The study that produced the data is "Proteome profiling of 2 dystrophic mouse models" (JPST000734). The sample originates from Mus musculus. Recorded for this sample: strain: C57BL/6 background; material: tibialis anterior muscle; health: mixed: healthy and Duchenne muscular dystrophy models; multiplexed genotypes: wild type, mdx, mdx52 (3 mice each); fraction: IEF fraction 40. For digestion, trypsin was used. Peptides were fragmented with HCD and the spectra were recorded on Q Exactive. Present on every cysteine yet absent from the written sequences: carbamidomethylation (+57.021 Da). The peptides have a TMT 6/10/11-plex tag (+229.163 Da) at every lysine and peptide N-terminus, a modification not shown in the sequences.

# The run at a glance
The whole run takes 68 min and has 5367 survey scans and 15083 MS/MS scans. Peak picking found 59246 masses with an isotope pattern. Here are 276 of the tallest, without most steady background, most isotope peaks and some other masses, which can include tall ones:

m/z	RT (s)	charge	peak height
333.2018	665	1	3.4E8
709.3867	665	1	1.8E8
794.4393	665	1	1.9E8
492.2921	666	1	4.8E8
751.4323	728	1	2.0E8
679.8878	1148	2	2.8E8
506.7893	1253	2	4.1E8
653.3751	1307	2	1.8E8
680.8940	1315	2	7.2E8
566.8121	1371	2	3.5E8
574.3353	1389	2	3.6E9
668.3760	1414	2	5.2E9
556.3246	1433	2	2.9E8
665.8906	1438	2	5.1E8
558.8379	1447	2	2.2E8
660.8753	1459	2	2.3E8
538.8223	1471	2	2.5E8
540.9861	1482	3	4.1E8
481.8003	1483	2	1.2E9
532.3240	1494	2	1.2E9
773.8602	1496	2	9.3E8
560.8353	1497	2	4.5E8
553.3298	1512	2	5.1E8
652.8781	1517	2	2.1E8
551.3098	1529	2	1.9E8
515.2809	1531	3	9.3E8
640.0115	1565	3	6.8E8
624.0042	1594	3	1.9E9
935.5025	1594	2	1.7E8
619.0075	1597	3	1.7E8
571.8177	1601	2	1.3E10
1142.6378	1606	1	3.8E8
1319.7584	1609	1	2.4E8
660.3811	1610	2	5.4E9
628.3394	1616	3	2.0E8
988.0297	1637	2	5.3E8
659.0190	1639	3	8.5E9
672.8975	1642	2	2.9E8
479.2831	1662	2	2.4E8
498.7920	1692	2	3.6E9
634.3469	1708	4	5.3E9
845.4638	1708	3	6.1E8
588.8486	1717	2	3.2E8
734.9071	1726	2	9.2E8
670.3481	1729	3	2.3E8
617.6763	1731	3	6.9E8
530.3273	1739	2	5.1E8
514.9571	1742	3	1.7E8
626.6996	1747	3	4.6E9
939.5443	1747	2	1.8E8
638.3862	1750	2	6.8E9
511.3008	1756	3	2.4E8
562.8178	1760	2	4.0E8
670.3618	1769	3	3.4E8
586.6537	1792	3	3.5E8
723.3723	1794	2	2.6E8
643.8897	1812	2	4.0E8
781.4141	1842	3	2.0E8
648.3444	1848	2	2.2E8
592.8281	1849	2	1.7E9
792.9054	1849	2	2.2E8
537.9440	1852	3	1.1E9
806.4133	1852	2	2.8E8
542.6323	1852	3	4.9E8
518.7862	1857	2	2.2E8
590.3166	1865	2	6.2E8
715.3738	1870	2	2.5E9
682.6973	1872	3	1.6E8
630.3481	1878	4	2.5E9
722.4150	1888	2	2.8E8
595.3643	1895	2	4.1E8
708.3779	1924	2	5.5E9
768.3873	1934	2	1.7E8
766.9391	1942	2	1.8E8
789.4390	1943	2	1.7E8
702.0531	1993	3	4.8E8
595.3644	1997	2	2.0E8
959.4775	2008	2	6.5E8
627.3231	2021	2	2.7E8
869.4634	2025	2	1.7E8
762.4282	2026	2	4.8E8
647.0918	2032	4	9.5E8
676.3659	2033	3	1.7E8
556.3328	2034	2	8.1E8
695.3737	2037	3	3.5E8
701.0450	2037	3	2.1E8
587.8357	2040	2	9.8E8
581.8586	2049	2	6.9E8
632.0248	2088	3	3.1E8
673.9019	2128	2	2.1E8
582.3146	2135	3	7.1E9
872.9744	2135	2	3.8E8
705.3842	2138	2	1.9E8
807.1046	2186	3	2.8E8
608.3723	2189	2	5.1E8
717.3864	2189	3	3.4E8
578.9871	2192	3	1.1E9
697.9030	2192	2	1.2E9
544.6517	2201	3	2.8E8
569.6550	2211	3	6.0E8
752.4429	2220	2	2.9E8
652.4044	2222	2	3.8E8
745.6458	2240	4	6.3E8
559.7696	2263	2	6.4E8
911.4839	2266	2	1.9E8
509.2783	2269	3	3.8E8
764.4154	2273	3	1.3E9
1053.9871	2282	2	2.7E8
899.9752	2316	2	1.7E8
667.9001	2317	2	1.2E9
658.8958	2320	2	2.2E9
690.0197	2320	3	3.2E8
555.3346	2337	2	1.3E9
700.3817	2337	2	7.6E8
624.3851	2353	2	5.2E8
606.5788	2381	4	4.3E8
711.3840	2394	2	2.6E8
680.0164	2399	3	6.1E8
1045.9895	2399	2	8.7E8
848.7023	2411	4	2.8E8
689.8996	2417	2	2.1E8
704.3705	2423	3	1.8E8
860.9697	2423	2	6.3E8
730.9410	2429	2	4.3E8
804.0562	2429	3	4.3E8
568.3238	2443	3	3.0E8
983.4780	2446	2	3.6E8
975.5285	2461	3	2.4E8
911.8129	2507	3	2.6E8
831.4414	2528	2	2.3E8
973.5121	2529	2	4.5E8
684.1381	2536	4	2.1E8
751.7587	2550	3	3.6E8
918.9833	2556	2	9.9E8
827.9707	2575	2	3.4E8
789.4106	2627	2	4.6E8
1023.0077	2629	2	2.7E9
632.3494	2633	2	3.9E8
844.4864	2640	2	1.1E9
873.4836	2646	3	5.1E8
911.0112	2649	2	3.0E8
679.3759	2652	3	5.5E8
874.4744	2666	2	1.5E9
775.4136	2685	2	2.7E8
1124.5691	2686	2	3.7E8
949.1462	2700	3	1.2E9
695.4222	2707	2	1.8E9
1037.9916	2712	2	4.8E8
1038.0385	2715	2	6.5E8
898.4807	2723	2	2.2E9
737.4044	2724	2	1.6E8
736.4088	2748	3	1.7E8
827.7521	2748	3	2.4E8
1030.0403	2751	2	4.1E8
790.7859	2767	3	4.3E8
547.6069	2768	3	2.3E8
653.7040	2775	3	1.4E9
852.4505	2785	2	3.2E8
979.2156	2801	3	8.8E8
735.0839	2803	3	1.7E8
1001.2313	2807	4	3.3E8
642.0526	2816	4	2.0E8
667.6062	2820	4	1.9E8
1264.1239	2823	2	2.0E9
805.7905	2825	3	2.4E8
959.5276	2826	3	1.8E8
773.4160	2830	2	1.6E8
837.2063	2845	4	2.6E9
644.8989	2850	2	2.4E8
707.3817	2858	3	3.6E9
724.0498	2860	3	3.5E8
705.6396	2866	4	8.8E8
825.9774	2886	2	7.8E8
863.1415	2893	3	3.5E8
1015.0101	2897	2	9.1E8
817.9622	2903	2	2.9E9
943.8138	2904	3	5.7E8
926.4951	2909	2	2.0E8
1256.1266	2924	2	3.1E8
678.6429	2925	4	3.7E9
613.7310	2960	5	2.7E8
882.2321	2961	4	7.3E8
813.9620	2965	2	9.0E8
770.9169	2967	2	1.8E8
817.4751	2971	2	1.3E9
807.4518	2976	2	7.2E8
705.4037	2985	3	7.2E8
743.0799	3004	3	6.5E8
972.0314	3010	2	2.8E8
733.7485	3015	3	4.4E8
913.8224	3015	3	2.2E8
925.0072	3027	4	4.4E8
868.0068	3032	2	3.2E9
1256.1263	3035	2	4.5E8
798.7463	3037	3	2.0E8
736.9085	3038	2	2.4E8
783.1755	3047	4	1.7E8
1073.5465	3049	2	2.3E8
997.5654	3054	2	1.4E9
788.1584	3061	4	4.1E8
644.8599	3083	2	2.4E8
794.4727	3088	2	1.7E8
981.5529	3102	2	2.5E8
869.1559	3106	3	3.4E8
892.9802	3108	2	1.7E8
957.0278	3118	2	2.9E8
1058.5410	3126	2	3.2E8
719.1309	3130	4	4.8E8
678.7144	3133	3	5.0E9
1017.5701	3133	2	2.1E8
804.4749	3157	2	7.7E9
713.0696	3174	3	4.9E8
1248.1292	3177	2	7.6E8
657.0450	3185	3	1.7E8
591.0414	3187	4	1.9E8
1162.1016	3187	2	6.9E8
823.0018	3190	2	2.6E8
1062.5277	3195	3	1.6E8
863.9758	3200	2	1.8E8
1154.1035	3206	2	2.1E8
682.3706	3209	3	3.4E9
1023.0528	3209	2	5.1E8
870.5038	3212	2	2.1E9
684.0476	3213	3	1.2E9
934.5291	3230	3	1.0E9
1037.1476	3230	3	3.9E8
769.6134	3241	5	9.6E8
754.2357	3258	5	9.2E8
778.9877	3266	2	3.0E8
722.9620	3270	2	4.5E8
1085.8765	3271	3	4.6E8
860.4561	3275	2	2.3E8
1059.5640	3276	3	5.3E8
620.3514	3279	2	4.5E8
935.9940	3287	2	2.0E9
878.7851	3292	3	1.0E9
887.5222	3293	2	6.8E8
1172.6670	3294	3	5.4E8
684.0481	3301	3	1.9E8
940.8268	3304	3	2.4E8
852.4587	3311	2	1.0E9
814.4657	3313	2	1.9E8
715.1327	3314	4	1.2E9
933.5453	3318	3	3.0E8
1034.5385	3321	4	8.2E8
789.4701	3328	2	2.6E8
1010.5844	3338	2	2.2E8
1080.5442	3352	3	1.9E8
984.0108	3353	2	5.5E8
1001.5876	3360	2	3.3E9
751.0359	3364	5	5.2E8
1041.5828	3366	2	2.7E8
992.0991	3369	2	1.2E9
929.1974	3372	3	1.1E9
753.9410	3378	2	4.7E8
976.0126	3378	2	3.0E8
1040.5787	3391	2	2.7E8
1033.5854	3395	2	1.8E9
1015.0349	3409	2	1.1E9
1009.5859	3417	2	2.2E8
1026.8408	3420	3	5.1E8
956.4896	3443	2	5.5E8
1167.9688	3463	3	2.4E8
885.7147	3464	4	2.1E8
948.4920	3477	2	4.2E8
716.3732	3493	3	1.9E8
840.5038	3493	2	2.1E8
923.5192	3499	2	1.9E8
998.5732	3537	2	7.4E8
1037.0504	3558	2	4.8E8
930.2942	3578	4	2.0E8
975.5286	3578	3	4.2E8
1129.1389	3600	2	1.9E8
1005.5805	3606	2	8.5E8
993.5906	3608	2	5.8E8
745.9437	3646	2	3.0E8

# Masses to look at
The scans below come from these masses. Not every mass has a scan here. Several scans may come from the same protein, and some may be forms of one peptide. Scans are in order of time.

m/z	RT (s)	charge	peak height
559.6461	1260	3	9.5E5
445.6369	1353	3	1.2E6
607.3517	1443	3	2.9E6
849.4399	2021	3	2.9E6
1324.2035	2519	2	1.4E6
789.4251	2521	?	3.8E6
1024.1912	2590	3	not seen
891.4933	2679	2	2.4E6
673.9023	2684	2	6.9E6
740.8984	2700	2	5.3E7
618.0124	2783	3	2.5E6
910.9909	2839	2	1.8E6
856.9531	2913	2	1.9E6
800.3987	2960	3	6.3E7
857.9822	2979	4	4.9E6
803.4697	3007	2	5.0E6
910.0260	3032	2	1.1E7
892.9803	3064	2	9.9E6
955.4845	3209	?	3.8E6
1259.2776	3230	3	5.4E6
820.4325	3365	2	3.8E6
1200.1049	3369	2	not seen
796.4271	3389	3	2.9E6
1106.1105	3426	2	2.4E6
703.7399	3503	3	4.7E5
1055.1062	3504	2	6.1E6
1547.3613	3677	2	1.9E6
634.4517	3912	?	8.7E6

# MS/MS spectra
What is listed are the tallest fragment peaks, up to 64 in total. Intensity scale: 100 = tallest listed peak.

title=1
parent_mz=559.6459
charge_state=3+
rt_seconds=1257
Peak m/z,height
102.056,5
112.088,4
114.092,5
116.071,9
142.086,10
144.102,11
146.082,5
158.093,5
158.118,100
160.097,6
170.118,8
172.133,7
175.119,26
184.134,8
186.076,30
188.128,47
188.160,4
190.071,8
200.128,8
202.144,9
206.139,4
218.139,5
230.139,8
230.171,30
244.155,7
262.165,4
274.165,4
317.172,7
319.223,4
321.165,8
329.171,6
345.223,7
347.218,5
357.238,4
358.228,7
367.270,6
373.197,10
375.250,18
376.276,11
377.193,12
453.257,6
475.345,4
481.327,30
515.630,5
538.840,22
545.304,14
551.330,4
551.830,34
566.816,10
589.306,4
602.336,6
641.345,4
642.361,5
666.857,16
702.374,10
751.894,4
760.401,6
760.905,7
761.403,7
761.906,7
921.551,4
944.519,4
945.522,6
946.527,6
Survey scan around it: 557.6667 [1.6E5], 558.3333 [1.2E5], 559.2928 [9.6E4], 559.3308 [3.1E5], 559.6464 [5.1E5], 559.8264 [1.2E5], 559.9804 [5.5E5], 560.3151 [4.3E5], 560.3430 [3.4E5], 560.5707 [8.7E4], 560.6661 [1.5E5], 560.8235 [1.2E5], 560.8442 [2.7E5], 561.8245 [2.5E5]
ID: TEEAKDAEAVR 0.90
Source protein: 4-hydroxybenzoate polyprenyltransferase, mitochondrial (Coq2, Q66JT7)
Peak identities:
- 102.056: imm E
- 112.088: imm R-17
- 158.093: y1-17
- 175.119: y1
- 230.171: cleaved tag
- 345.223: y3
- 545.304: y5
- 566.816: b6^2
- 589.306: b3
- 602.336: b7^2
- 666.857: b8^2
- 702.374: b9^2

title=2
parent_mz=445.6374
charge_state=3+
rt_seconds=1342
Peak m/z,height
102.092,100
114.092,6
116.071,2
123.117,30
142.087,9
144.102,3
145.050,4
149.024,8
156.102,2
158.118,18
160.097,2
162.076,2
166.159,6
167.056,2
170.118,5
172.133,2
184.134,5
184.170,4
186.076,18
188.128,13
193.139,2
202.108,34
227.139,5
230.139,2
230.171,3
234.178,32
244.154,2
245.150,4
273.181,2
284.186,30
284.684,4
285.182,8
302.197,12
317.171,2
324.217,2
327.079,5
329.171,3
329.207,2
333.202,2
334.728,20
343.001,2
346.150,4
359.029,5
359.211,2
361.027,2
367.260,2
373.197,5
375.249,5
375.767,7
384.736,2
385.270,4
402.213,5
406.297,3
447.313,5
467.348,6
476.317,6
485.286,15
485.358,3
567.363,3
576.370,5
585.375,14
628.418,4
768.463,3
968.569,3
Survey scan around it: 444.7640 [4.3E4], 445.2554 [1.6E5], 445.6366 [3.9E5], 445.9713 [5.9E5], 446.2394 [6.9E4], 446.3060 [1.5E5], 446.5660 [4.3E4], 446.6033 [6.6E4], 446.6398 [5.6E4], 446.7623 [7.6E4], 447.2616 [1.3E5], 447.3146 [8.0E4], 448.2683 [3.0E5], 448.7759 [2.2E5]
ID: none found

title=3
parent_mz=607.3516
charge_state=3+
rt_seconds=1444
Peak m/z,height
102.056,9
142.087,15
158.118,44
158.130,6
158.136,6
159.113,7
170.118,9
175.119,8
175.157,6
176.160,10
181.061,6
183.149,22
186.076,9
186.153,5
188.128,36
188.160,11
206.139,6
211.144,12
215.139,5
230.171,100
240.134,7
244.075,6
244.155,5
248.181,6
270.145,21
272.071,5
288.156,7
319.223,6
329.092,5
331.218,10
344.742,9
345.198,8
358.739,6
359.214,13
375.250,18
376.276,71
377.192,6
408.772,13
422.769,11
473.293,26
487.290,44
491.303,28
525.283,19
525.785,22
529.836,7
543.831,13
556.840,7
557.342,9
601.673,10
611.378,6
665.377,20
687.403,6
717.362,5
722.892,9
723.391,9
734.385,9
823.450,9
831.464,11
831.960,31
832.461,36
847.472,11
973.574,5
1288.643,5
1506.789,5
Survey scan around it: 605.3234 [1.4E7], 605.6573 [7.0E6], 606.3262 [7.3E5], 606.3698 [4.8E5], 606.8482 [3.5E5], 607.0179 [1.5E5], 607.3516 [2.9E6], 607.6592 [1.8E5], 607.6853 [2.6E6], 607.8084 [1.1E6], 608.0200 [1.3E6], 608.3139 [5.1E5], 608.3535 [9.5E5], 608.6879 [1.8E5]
ID: EKQELQDDK 0.99
Source protein: Nucleoprotein TPR (Tpr, F6ZDS4)
Peak identities:
- 102.056: imm E
- 230.171: cleaved tag
- 331.218: a1
- 358.739: b2^2
- 359.214: b1
- 376.276: y1
- 422.769: b3^2
- 473.293: y2-18
- 487.290: b4^2
- 491.303: y2
- 543.831: b5^2
- 601.673: precursor-17^3
- 665.377: b7^2
- 717.362: y4-17
- 722.892: b8^2
- 723.391: b8^2 M+1
- 734.385: y4
- 847.472: y5
- 973.574: b4

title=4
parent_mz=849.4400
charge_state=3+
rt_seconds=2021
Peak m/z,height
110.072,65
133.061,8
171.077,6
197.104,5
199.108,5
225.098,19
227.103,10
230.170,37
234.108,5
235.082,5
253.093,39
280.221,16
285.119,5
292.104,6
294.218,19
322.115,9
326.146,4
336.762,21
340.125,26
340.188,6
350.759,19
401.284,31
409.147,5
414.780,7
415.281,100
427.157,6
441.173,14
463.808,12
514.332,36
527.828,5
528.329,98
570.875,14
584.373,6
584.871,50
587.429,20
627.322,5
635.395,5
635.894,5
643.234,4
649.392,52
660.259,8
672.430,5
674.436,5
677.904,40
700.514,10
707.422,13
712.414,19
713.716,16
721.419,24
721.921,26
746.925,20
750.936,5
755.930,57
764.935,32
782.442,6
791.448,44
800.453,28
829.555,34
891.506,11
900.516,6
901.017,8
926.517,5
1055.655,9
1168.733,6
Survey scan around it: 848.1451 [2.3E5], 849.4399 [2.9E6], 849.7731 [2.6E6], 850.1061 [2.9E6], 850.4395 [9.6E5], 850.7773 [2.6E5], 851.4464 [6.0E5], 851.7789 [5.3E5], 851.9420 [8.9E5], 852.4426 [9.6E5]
ID: unassigned

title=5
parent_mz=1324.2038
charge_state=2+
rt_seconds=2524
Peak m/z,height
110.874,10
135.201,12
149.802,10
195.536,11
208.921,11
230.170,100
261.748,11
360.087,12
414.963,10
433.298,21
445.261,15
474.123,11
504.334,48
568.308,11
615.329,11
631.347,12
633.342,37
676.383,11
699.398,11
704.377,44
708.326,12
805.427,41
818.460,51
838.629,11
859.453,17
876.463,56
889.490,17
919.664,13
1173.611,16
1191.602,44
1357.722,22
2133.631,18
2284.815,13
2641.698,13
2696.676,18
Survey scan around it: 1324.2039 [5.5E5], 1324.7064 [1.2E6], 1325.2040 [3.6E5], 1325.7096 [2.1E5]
ID: SGASTATAVTDVPSGNLAGAGEAGK 0.90
Source protein: Coronin-1B (Coro1b, Q9WUM3)
Peak identities:
- 230.170: cleaved tag
- 433.298: y2
- 445.261: b3
- 504.334: y3
- 615.329: b5-18
- 633.342: b5
- 676.383: a6
- 704.377: b6
- 805.427: b7
- 818.460: y7
- 876.463: b8
- 889.490: y8
- 1191.602: b11
- 1357.722: y13

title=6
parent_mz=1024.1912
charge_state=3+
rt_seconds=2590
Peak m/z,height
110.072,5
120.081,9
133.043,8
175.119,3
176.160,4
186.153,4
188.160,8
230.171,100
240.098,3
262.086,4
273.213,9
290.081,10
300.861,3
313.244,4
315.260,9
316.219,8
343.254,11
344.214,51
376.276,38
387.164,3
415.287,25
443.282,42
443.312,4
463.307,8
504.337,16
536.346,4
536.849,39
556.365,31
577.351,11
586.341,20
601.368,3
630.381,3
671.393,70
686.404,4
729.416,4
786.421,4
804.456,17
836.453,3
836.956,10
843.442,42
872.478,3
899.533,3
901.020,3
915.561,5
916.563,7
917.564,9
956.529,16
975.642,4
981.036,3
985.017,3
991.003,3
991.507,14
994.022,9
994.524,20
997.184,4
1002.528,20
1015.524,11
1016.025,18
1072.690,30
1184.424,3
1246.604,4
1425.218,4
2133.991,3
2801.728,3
ID: NVIDGDLCEQFNSM(+15.99)EPNKQK isolated at M+1 0.80 / NVIDGDLCEQFN(+0.98)SM(+15.99)EPNKQK 0.10 / NVIDGDLCEQ(+0.98)FNSM(+15.99)EPNKQK 0.05
A deamidated peptide is hard to tell from a heavier isotope of the unmodified one.
Source protein: Splicing factor 3B subunit 3 (Sf3b3, Q921M3)
Peak identities (best match):
- 120.081: imm F
- 133.043: imm C(cam)
- 230.171: cleaved tag
- 262.086: internal CE-28
- 290.081: internal CE
- 316.219: a1
- 344.214: b1
- 376.276: y1
- 415.287: a2
- 443.282: b2
- 504.337: y2
- 536.849: y5^2
- 556.365: b3
- 601.368: y6^2
- 671.393: b4
- 843.442: b6
- 956.529: b7
- 975.642: y4
- 1002.528: precursor-64^3
- 1072.690: y5

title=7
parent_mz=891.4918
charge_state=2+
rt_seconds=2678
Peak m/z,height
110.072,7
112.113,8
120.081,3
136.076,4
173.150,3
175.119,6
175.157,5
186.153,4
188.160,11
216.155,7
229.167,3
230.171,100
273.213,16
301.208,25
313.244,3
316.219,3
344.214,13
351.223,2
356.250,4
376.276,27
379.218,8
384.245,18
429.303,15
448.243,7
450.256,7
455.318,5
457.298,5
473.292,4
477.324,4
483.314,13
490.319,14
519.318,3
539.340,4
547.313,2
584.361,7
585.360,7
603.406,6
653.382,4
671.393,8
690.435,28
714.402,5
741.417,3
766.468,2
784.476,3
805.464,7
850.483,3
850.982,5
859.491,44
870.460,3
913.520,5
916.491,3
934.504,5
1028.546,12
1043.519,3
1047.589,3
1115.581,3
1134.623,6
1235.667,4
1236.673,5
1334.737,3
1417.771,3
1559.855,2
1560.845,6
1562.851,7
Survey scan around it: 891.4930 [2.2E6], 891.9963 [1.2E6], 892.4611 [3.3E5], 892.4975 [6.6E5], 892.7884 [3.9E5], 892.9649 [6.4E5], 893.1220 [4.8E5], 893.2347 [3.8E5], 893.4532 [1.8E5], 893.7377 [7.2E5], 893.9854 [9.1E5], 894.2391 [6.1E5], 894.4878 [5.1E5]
ID: AM(+15.99)VTSLEDSLNK 0.99
Source protein: Nucleoprotein TPR (Tpr, F6ZDS4)
Peak identities:
- 230.171: cleaved tag
- 273.213: a1
- 301.208: b1
- 376.276: y1
- 384.245: b2-64
- 448.243: b2
- 473.292: y2-17
- 483.314: b3-64
- 490.319: y2
- 519.318: a3
- 547.313: b3
- 584.361: b4-64
- 603.406: y3
- 671.393: b5-64
- 690.435: y4
- 784.476: b6-64
- 805.464: y5
- 859.491: precursor-64^2
- 913.520: b7-64
- 916.491: y6-18
- 934.504: y6
- 1028.546: b8-64
- 1047.589: y7
- 1115.581: b9-64
- 1134.623: y8
- 1235.667: y9
- 1236.673: y9 M+1
- 1334.737: y10
- 1417.771: y11-64

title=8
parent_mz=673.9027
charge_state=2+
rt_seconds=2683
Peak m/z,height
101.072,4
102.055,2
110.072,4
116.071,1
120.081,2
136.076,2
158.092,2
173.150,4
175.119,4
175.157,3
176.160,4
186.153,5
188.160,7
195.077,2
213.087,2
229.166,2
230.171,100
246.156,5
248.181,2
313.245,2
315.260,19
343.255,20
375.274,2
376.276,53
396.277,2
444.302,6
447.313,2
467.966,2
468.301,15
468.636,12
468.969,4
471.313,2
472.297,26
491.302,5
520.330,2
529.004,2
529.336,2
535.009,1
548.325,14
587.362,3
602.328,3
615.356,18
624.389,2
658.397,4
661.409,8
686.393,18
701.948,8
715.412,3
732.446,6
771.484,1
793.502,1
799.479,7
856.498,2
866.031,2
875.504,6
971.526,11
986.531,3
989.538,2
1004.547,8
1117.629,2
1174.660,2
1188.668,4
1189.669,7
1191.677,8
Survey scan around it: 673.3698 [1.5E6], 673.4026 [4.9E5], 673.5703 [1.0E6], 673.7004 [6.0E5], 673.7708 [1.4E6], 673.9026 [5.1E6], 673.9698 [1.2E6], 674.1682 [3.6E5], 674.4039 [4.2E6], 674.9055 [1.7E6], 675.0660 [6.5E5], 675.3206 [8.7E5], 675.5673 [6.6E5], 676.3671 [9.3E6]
ID: IEE(+14.02)ALGDK 0.90
Source protein: Beta-enolase (Eno3, P21550)
Peak identities:
- 102.055: imm E
- 230.171: cleaved tag
- 315.260: a1
- 343.255: b1
- 376.276: y1
- 444.302: a2
- 472.297: b2
- 491.302: y2
- 548.325: y3
- 587.362: a3
- 615.356: b3
- 658.397: a4
- 661.409: y4
- 686.393: b4
- 732.446: y5
- 771.484: a5
- 799.479: b5
- 856.498: b6
- 875.504: y6
- 971.526: b7
- 986.531: y7-18
- 1004.547: y7

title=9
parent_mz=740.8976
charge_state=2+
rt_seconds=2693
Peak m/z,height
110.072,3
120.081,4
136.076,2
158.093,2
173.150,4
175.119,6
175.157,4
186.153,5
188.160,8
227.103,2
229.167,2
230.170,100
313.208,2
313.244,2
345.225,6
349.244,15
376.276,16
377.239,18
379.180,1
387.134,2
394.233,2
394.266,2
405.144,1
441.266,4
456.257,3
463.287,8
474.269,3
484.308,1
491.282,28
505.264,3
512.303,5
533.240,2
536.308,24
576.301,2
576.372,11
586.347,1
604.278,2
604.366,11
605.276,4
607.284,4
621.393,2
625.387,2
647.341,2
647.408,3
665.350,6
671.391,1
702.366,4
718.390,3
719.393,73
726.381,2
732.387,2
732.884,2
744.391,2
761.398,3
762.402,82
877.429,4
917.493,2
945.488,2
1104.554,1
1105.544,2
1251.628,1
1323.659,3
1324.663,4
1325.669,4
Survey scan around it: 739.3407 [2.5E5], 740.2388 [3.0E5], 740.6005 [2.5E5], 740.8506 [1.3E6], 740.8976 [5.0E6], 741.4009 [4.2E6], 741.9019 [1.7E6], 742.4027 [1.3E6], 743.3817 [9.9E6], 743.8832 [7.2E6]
ID: FNLDPECK 0.99
Source protein: ATP-binding cassette sub-family C member 9 (Abcc9, P70170)
Peak identities:
- 120.081: imm F
- 227.103: internal PE
- 230.170: cleaved tag
- 349.244: a1
- 376.276: y1
- 377.239: b1
- 387.134: internal PEC
- 463.287: a2
- 491.282: b2
- 536.308: y2
- 576.372: a3
- 604.366: b3
- 647.341: y3-18
- 665.350: y3
- 702.366: b4-17
- 719.393: b4
- 732.387: precursor-17^2
- 732.884: precursor-17^2 M+1
- 744.391: y4-18
- 762.402: y4
- 877.429: y5
- 917.493: a6
- 945.488: b6
- 1104.554: y7

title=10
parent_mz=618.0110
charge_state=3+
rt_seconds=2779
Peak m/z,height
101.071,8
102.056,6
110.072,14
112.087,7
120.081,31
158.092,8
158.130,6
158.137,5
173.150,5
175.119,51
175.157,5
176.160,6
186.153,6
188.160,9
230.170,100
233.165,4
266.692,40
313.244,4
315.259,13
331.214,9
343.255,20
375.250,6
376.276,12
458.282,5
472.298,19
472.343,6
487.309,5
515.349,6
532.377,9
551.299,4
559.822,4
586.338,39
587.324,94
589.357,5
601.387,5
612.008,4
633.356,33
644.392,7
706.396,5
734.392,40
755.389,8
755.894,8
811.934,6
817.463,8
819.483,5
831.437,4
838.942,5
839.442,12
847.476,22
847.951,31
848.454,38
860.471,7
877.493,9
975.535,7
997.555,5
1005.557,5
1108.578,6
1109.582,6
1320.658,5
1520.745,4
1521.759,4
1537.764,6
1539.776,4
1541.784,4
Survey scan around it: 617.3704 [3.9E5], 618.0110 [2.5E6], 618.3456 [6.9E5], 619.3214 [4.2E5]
ID: IEDFLQSEEKR 0.99
Source protein: Poly(A)-specific ribonuclease PARN (Parn, Q8VDG3)
Peak identities:
- 101.071: imm Q
- 102.056: imm E
- 112.087: imm R-17
- 120.081: imm F
- 158.092: y1-17
- 175.119: y1
- 230.170: cleaved tag
- 266.692: y2^2
- 315.259: a1
- 331.214: y3^2
- 343.255: b1
- 472.298: b2
- 487.309: internal EK
- 515.349: y2-17
- 532.377: y2
- 559.822: y7^2
- 587.324: b3
- 612.008: precursor-18^3
- 633.356: y8^2
- 644.392: y3-17
- 706.396: a4
- 734.392: b4
- 755.389: y10^2
- 755.894: y10^2 M+1
- 819.483: a5
- 847.476: b5
- 860.471: y5-17
- 877.493: y5
- 975.535: b6
- 1005.557: y6
- 1320.658: b9

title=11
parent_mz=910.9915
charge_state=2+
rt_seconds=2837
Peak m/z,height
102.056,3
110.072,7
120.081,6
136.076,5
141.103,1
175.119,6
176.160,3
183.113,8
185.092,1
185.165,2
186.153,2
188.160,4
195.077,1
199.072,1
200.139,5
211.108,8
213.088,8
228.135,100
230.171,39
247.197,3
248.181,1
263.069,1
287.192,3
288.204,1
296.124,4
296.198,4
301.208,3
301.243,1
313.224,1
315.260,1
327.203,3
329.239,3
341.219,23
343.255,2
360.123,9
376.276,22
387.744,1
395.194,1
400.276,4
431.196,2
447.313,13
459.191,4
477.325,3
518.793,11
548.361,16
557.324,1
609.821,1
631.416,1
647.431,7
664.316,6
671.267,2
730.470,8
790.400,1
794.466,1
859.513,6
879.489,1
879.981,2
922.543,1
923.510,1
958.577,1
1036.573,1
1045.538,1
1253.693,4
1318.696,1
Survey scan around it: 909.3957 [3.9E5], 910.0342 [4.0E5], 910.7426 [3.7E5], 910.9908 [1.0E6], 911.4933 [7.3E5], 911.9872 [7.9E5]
ID: not identified

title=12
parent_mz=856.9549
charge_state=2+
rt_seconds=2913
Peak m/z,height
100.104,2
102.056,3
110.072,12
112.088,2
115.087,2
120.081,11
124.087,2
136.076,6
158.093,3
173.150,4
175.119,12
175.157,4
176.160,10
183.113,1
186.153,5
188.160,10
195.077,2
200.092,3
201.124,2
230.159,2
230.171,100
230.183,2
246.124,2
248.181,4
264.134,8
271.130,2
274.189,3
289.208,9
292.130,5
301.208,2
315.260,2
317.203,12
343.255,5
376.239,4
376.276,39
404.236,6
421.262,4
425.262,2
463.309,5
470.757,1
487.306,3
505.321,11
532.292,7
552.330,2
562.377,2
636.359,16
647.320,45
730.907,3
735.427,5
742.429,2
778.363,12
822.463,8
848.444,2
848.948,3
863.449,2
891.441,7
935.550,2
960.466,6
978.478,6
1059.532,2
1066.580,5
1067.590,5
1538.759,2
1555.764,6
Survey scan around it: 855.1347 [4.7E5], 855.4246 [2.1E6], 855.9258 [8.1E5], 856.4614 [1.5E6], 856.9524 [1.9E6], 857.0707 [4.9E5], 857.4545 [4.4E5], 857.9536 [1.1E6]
ID: SSQDMLSVMEK 0.99
Source protein: Plasma protease C1 inhibitor (Serping1, P97290)
Peak identities:
- 102.056: imm E
- 183.113: internal LS-18
- 201.124: internal LS
- 230.171: cleaved tag
- 289.208: a1
- 317.203: b1
- 376.239: a2
- 376.276: y1
- 404.236: b2
- 487.306: y2-18
- 505.321: y2
- 532.292: b3
- 636.359: y3
- 647.320: b4
- 735.427: y4
- 778.363: b5
- 822.463: y5
- 848.444: precursor-17^2
- 848.948: precursor-17^2 M+1
- 863.449: a6
- 891.441: b6
- 935.550: y6
- 960.466: b7-18
- 978.478: b7
- 1059.532: b8-18
- 1066.580: y7
- 1067.590: y7 M+1

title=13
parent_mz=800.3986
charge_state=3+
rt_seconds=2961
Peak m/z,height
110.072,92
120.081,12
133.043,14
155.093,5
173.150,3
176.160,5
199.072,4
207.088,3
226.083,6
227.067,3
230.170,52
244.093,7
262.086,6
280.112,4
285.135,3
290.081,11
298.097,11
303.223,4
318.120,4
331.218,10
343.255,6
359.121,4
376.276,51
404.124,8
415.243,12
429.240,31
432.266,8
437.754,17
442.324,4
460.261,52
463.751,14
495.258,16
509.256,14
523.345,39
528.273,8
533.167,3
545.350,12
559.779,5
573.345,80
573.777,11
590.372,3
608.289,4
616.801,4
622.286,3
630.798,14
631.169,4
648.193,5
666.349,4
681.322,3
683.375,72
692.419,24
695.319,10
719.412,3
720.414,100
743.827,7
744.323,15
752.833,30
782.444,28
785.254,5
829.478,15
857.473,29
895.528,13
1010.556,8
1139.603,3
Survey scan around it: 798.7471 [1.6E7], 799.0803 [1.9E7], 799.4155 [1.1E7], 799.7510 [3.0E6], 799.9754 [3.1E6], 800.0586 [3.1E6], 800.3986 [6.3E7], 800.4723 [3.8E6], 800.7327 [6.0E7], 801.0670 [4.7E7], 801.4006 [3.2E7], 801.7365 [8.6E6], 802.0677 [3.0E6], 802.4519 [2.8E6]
ID: TELFHCENEDLVCFK 0.99
Source protein: Adenosine 5'-monophosphoramidase HINT3 (Hint3, Q9CPS6)
Peak identities:
- 110.072: imm H
- 120.081: imm F
- 133.043: imm C(cam)
- 226.083: internal EN-18
- 230.170: cleaved tag
- 244.093: internal EN
- 262.086: internal CE-28
- 285.135: internal FH
- 290.081: internal CE
- 298.097: internal HC
- 303.223: a1
- 331.218: b1
- 359.121: internal NED
- 376.276: y1
- 404.124: internal CEN
- 429.240: b5^2
- 432.266: a2
- 460.261: b2
- 509.256: b6^2
- 523.345: y2
- 533.167: internal CENE
- 545.350: a3
- 573.345: b3
- 573.777: b7^2
- 622.286: b8-17^2
- 630.798: b8^2
- 666.349: y3-17
- 683.375: y3
- 692.419: a4
- 695.319: b9^2
- 720.414: b4
- 743.827: b10-18^2
- 744.323: b10-17^2
- 752.833: b10^2
- 782.444: y4
- 829.478: a5
- 857.473: b5
- 895.528: y5
- 1010.556: y6
- 1139.603: y7

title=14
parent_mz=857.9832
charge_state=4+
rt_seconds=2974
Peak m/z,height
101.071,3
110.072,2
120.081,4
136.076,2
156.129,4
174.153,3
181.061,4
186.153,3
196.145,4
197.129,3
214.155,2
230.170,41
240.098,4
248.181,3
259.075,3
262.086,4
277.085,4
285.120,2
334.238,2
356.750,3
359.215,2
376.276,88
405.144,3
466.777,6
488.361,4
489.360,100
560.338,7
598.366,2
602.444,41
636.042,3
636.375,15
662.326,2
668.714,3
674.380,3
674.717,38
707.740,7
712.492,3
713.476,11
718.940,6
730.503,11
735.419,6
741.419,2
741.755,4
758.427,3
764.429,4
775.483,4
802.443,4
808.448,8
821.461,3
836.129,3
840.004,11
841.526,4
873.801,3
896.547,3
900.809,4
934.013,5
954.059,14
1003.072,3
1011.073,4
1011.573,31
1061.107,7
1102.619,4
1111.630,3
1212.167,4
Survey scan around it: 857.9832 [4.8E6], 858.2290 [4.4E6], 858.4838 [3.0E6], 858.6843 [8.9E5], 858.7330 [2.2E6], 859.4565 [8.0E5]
ID: EKSEFKLELDDVTSNM(+15.99)EQIIK 0.99
Source protein: Myosin-7 (Myh7, Q91Z83) (or a close relative)
Peak identities:
- 101.071: imm Q
- 120.081: imm F
- 230.170: cleaved tag
- 259.075: internal M(+15.99)E-18
- 262.086: internal NM(+15.99)
- 277.085: internal M(+15.99)E
- 359.215: b1
- 376.276: y1
- 405.144: internal M(+15.99)EQ
- 466.777: b4^2
- 489.360: y2
- 560.338: b8^3
- 602.444: y3
- 636.375: b10^3
- 674.717: b11^3
- 707.740: b12^3
- 712.492: y4-18
- 713.476: y4-17
- 718.940: b6^2
- 730.503: y4
- 741.419: b13^3
- 741.755: b13^3 M+1
- 775.483: b7^2
- 808.448: b15^3
- 840.004: b8^2
- 896.547: b9^2
- 954.059: b10^2
- 1011.573: b11^2
- 1061.107: b12^2
- 1102.619: y7-18
- 1111.630: b13^2
- 1212.167: b15^2

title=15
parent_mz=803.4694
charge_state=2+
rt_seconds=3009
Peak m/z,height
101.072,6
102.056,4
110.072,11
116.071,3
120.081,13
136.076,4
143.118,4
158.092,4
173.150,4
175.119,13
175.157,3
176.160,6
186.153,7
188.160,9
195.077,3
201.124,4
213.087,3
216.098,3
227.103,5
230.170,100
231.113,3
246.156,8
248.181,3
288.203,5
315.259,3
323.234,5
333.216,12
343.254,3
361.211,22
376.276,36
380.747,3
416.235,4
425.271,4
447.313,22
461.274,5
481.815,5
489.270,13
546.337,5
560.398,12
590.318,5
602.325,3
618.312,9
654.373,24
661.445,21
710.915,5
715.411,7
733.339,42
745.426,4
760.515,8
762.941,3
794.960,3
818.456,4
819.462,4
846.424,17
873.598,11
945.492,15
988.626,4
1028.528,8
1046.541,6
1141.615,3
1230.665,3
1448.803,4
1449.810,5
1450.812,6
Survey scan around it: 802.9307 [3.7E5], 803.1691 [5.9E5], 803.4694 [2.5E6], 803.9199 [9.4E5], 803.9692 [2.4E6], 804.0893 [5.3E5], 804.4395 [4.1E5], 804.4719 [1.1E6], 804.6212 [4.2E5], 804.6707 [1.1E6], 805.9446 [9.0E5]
ID: MQEDLVTLAK 0.99
Source protein: Voltage-dependent calcium channel subunit alpha-2/delta-1 (Cacna2d1, O08532)
Peak identities:
- 101.072: imm Q
- 102.056: imm E
- 201.124: internal VT
- 230.170: cleaved tag
- 333.216: a1
- 361.211: b1
- 376.276: y1
- 447.313: y2
- 461.274: a2
- 489.270: b2
- 560.398: y3
- 590.318: a3
- 618.312: b3
- 661.445: y4
- 733.339: b4
- 760.515: y5
- 794.960: precursor-17^2
- 846.424: b5
- 873.598: y6
- 945.492: b6
- 988.626: y7
- 1028.528: b7-18
- 1046.541: b7
- 1141.615: b8-18
- 1230.665: b9

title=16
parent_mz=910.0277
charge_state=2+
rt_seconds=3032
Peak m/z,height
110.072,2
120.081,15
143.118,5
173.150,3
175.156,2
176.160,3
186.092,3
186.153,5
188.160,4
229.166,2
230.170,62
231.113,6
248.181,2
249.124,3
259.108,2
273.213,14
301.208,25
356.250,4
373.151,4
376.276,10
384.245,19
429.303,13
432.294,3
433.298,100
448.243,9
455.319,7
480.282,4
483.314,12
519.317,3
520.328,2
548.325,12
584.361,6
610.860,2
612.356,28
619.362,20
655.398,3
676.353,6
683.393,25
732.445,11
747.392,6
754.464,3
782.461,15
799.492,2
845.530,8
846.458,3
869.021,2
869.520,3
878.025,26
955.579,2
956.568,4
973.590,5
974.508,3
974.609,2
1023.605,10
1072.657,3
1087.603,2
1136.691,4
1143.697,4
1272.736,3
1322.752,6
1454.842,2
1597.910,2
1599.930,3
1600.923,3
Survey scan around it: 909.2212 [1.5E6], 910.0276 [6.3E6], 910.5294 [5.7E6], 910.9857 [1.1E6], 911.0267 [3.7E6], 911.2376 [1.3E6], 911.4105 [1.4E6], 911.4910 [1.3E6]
ID: AM(+15.99)VEAVQLIADGK 0.99
Source protein: Mitochondrial 10-formyltetrahydrofolate dehydrogenase (Aldh1l2, Q8K009)
Peak identities:
- 230.170: cleaved tag
- 273.213: a1
- 301.208: b1
- 376.276: y1
- 384.245: b2-64
- 433.298: y2
- 448.243: b2
- 483.314: b3-64
- 519.317: a3
- 548.325: y3
- 612.356: b4-64
- 619.362: y4
- 676.353: b4
- 683.393: b5-64
- 732.445: y5
- 747.392: b5
- 782.461: b6-64
- 845.530: y6
- 846.458: b6
- 878.025: precursor-64^2
- 955.579: y7-18
- 956.568: y7-17
- 973.590: y7
- 1023.605: b8-64
- 1072.657: y8
- 1087.603: b8
- 1136.691: b9-64
- 1143.697: y9
- 1272.736: y10
- 1322.752: b11-64
- 1454.842: y12-64

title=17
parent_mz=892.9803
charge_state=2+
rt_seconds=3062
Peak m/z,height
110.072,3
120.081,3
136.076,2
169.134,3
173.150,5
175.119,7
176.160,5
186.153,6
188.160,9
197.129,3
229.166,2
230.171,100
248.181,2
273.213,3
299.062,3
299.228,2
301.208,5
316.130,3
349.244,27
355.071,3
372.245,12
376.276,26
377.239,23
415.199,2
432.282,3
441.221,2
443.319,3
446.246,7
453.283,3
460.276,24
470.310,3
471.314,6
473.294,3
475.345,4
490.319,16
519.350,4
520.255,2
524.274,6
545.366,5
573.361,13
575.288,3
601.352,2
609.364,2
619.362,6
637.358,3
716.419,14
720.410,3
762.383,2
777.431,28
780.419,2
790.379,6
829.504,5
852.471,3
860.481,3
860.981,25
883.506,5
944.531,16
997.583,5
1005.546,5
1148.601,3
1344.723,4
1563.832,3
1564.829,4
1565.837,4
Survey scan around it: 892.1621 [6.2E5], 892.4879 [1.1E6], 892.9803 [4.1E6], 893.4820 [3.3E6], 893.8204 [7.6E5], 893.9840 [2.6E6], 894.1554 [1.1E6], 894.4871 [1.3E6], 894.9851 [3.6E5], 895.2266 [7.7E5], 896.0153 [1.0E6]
ID: FM(+15.99)IE(+14.02)LDGTENK 0.90
Source protein: Beta-enolase (Eno3, P21550)
Peak identities:
- 120.081: imm F
- 230.171: cleaved tag
- 349.244: a1
- 376.276: y1
- 377.239: b1
- 460.276: b2-64
- 473.294: y2-17
- 490.319: y2
- 524.274: b2
- 573.361: b3-64
- 601.352: y3-18
- 609.364: a3
- 619.362: y3
- 637.358: b3
- 716.419: b4-64
- 720.410: y4
- 777.431: y5
- 780.419: b4
- 829.504: b5-64
- 860.981: precursor-64^2
- 944.531: b6-64
- 1005.546: y7
- 1148.601: y8
- 1344.723: y10-64

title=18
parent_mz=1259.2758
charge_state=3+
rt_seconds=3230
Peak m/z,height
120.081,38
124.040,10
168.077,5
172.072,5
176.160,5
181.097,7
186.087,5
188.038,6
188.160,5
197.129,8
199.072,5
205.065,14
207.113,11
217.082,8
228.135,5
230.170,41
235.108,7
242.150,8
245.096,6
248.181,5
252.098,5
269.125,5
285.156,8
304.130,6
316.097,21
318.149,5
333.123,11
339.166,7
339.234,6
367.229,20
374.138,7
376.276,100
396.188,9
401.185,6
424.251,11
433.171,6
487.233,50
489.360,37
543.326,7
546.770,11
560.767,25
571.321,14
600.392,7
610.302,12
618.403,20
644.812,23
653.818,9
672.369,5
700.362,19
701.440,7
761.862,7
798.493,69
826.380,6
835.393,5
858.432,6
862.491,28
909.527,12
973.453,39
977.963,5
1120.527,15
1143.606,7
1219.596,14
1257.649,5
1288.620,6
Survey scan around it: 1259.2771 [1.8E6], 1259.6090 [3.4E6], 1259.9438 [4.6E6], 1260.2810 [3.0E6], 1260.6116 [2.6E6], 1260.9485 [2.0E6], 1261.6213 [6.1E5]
ID: HGFETGDFVSFSEVQGM(+15.99)IQLNGCQPM(+15.99)EIK 0.99
Source protein: Ubiquitin-like modifier-activating enzyme 1 (Uba1, Q02053)
Peak identities:
- 120.081: imm F
- 172.072: internal NG
- 186.087: internal QG
- 199.072: internal SE-18
- 205.065: internal GM(+15.99)
- 207.113: internal SF-28
- 217.082: internal SE
- 228.135: internal VQ
- 230.170: cleaved tag
- 235.108: internal SF
- 242.150: internal IQ
- 245.096: internal PM(+15.99)
- 285.156: internal VQG
- 318.149: internal GM(+15.99)I
- 333.123: internal QGM(+15.99)
- 339.234: a1
- 367.229: b1
- 374.138: internal PM(+15.99)E
- 376.276: y1
- 424.251: b2
- 487.233: b7^2
- 489.360: y2
- 543.326: a3
- 560.767: b8^2
- 571.321: b3
- 600.392: y3-18
- 610.302: b9^2
- 618.403: y3
- 644.812: b10-18^2
- 653.818: b10^2
- 672.369: a4
- 700.362: b4
- 701.440: y4-64
- 761.862: b12-18^2
- 798.493: y5-64
- 826.380: b13-18^2
- 835.393: b13^2
- 858.432: b6
- 862.491: y5
- 973.453: b7
- 1120.527: b8
- 1143.606: y8-64
- 1219.596: b9
- 1257.649: y9-64
- 1288.620: b10-18

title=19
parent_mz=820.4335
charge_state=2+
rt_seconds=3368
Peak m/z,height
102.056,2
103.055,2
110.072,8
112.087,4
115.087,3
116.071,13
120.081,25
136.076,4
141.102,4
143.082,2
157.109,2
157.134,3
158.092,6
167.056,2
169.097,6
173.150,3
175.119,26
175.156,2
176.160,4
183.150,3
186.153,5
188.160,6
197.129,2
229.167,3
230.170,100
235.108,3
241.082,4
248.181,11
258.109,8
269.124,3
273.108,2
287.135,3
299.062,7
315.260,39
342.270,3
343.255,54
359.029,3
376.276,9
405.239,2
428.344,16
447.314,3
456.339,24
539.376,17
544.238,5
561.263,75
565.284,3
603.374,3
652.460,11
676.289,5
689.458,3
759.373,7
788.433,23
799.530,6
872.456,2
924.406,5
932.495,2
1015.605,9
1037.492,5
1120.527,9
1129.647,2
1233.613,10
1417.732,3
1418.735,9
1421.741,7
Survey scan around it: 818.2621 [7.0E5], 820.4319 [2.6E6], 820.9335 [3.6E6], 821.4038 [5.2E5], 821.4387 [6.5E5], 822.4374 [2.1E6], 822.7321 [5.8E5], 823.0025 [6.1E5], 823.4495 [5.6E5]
ID: IIM(+15.99)LFTDGGE(+14.02)ER 0.80 / IIM(+15.99)LFTDGGEE(+14.02)R 0.05
Localization is not certain.
Source protein: Voltage-dependent calcium channel subunit alpha-2/delta-1 (Cacna2d1, O08532)
Peak identities (best match):
- 102.056: imm E
- 112.087: imm R-17
- 120.081: imm F
- 157.109: y1-18
- 158.092: y1-17
- 175.119: y1
- 230.170: cleaved tag
- 258.109: internal GGE(+14.02)
- 273.108: internal E(+14.02)E
- 287.135: y2-17
- 315.260: a1
- 343.255: b1
- 428.344: a2
- 456.339: b2
- 539.376: b3-64
- 544.238: y5-17
- 561.263: y5
- 603.374: b3
- 652.460: b4-64
- 676.289: y6
- 788.433: precursor-64^2
- 799.530: b5-64
- 924.406: y8
- 1015.605: b7-64
- 1037.492: y9
- 1120.527: y10-64
- 1129.647: b9-64
- 1233.613: y11-64

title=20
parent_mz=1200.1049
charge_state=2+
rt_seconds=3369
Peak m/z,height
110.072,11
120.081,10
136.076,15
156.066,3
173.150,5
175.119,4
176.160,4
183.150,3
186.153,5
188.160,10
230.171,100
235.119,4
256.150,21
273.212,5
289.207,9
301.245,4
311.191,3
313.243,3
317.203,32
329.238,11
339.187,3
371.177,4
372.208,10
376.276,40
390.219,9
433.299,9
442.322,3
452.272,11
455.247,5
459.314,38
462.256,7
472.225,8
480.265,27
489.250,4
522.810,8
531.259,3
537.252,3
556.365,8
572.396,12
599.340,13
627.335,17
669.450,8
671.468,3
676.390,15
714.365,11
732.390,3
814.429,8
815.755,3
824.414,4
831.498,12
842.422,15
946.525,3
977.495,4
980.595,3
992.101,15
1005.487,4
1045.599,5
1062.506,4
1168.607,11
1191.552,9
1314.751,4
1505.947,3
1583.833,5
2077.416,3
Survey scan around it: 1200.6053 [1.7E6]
ID: SYFSQYGEVVDCVIM(+15.99)K 0.99
Source protein: DAZ-associated protein 1 (Dazap1, Q9JII5)
Peak identities:
- 120.081: imm F
- 136.076: imm Y
- 230.171: cleaved tag
- 289.207: a1
- 317.203: b1
- 376.276: y1
- 452.272: a2
- 459.314: y2-64
- 462.256: b2-18
- 480.265: b2
- 572.396: y3-64
- 599.340: a3
- 627.335: b3
- 671.468: y4-64
- 714.365: b4
- 814.429: a5
- 824.414: b5-18
- 831.498: y5-64
- 842.422: b5
- 946.525: y6-64
- 977.495: a6
- 1005.487: b6
- 1062.506: b7
- 1191.552: b8

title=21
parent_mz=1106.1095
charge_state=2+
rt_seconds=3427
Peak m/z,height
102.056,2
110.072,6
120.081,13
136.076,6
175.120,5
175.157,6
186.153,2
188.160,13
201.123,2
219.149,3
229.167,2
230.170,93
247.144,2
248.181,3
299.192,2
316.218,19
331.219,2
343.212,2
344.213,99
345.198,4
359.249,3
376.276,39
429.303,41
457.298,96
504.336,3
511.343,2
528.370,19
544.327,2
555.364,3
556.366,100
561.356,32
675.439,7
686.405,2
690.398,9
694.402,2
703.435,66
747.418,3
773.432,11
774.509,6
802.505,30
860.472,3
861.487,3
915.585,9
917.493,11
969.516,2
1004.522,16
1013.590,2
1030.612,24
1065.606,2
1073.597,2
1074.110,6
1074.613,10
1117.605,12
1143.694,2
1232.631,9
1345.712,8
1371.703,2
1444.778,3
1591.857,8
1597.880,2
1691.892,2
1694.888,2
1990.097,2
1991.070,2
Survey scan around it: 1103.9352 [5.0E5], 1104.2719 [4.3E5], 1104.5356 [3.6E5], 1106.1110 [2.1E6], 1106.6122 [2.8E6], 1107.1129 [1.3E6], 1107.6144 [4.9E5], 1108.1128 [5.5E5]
ID: NLVFVIDISGSM(+15.99)EGQK 0.99
Source protein: Inter-alpha-trypsin inhibitor heavy chain H1 (Itih1, Q61702)
Peak identities:
- 102.056: imm E
- 120.081: imm F
- 201.123: internal IS
- 219.149: internal VF-28
- 230.170: cleaved tag
- 247.144: internal VF
- 316.218: a1
- 344.213: b1
- 359.249: y1-17
- 376.276: y1
- 429.303: a2
- 457.298: b2
- 504.336: y2
- 528.370: a3
- 544.327: y3-17
- 556.366: b3
- 561.356: y3
- 675.439: a4
- 686.405: b4-17
- 690.398: y4
- 703.435: b4
- 773.432: y5-64
- 774.509: a5
- 802.505: b5
- 860.472: y6-64
- 915.585: b6
- 917.493: y7-64
- 1004.522: y8-64
- 1013.590: b7-17
- 1030.612: b7
- 1074.110: precursor-64^2
- 1074.613: precursor-64^2 M+1
- 1117.605: y9-64
- 1143.694: b8
- 1232.631: y10-64
- 1345.712: y11-64
- 1444.778: y12-64
- 1591.857: y13-64

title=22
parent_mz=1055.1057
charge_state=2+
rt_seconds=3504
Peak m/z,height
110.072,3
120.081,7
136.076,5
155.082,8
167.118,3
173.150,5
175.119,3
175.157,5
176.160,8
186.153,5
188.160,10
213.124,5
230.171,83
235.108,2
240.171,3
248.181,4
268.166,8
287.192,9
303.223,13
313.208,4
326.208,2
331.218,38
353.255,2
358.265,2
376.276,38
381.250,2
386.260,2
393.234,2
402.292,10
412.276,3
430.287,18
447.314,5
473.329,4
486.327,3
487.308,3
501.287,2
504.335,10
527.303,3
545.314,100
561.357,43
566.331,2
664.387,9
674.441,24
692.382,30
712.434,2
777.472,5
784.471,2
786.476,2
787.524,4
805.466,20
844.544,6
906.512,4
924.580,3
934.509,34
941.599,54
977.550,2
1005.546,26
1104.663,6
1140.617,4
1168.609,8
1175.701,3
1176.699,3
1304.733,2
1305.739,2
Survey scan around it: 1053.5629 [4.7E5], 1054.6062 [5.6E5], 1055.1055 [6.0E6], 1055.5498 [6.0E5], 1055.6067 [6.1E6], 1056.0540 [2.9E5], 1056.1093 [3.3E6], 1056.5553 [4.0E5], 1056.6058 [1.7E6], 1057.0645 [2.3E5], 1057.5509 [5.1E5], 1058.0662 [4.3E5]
ID: TVDFLEAYPGILGQK 0.99
Source protein: Peroxisomal acyl-coenzyme A oxidase 3 (Acox3, Q9EPL9)
Peak identities:
- 120.081: imm F
- 136.076: imm Y
- 155.082: internal PG
- 230.171: cleaved tag
- 235.108: internal AY
- 268.166: internal PGI
- 303.223: a1
- 331.218: b1
- 358.265: y1-18
- 376.276: y1
- 381.250: internal PGIL
- 402.292: a2
- 412.276: b2-18
- 430.287: b2
- 486.327: y2-18
- 487.308: y2-17
- 504.335: y2
- 527.303: b3-18
- 545.314: b3
- 561.357: y3
- 566.331: internal PGILGQ
- 664.387: a4
- 674.441: y4
- 692.382: b4
- 777.472: a5
- 787.524: y5
- 805.466: b5
- 844.544: y6
- 906.512: a6
- 924.580: y7-17
- 934.509: b6
- 941.599: y7
- 977.550: a7
- 1005.546: b7
- 1104.663: y8
- 1140.617: a8
- 1168.609: b8
- 1175.701: y9
- 1176.699: y9 M+1
- 1304.733: y10
- 1305.739: y10 M+1

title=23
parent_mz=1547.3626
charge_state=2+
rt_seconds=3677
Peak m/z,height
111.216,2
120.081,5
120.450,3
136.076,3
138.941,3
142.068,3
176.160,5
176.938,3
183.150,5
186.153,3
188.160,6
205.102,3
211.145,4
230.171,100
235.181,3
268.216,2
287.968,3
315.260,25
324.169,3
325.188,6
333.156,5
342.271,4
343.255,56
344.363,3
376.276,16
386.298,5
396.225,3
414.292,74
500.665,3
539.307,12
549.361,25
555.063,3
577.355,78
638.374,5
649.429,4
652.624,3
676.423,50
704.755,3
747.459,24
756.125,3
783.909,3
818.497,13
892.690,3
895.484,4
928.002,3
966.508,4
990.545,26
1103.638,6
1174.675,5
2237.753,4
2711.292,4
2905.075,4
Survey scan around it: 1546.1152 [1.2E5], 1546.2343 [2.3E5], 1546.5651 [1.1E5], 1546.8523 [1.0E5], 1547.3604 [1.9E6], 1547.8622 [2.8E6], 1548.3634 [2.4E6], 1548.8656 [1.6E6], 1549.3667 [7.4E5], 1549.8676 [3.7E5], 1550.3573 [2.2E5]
ID: LAYVAAGDLAPINAFIGGLAAQEVM(+31.99)K 0.90
Source protein: Ubiquitin-like modifier-activating enzyme 1 (Uba1, Q02053)
Peak identities:
- 120.081: imm F
- 136.076: imm Y
- 183.150: internal PI-28
- 211.145: internal PI
- 230.171: cleaved tag
- 315.260: a1
- 325.188: internal PIN
- 333.156: internal NAF
- 343.255: b1
- 376.276: y1
- 386.298: a2
- 396.225: internal APIN
- 414.292: b2
- 539.307: y2
- 549.361: a3
- 577.355: b3
- 638.374: y3
- 676.423: b4
- 747.459: b5
- 818.497: b6
- 895.484: y5
- 966.508: y6
- 990.545: b8
- 1103.638: b9
- 1174.675: b10

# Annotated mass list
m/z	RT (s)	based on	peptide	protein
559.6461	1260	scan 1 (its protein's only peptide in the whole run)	TEEAKDAEAVR	Coq2 (rests on one peptide)
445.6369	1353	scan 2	unassigned	-
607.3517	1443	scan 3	EKQELQDDK	Tpr
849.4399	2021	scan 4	unassigned	-
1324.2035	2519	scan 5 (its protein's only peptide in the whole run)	SGASTATAVTDVPSGNLAGAGEAGK	Coro1b (rests on one peptide)
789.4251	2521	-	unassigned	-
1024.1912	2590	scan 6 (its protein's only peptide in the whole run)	NVIDGDLCEQFNSM(+15.99)EPNKQK isolated at M+1 (uncertain)	Sf3b3 (rests on one peptide)
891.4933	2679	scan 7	AM(+15.99)VTSLEDSLNK	Tpr
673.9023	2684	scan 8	IEE(+14.02)ALGDK	Eno3
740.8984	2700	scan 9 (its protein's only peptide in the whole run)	FNLDPECK	Abcc9 (rests on one peptide)
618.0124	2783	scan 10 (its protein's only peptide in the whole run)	IEDFLQSEEKR	Parn (rests on one peptide)
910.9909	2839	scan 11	unassigned	-
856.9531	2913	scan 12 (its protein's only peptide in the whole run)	SSQDMLSVMEK	Serping1 (rests on one peptide)
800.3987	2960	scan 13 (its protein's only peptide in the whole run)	TELFHCENEDLVCFK	Hint3 (rests on one peptide)
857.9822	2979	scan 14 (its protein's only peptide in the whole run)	EKSEFKLELDDVTSNM(+15.99)EQIIK	Myh7 (or a close relative) (rests on one peptide)
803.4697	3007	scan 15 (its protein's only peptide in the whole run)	MQEDLVTLAK	Cacna2d1 (rests on one peptide)
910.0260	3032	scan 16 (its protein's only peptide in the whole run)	AM(+15.99)VEAVQLIADGK	Aldh1l2 (rests on one peptide)
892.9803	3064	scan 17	FM(+15.99)IE(+14.02)LDGTENK	Eno3
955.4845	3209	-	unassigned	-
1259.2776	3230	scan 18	HGFETGDFVSFSEVQGM(+15.99)IQLNGCQPM(+15.99)EIK	Uba1
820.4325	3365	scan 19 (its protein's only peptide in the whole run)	IIM(+15.99)LFTDGGE(+14.02)ER (site uncertain)	Cacna2d1 (rests on one peptide)
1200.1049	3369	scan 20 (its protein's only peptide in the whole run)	SYFSQYGEVVDCVIM(+15.99)K	Dazap1 (rests on one peptide)
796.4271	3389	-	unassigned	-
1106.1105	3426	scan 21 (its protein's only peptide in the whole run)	NLVFVIDISGSM(+15.99)EGQK	Itih1 (rests on one peptide)
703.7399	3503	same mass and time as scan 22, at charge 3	TVDFLEAYPGILGQK	Acox3
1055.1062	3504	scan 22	TVDFLEAYPGILGQK	Acox3
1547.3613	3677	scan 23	LAYVAAGDLAPINAFIGGLAAQEVM(+31.99)K	Uba1
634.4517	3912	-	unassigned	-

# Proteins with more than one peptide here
- Scans 3 and 7: 2 peptides of Nucleoprotein TPR (Tpr, F6ZDS4). These scans cover residues 1041-1052 and 1088-1096 of its 2431 residues.
- Scans 8 and 17: 2 peptides of Beta-enolase (Eno3, P21550). These scans cover residues 93-103 and 413-420 of its 434 residues.
- Scans 15 and 19: 2 peptides of Voltage-dependent calcium channel subunit alpha-2/delta-1 (Cacna2d1, O08532). These scans cover residues 40-49 and 357-368 of its 1103 residues.
- Scans 18 and 23: 2 peptides of Ubiquitin-like modifier-activating enzyme 1 (Uba1, Q02053). These scans cover residues 240-268 and 386-411 of its 1058 residues.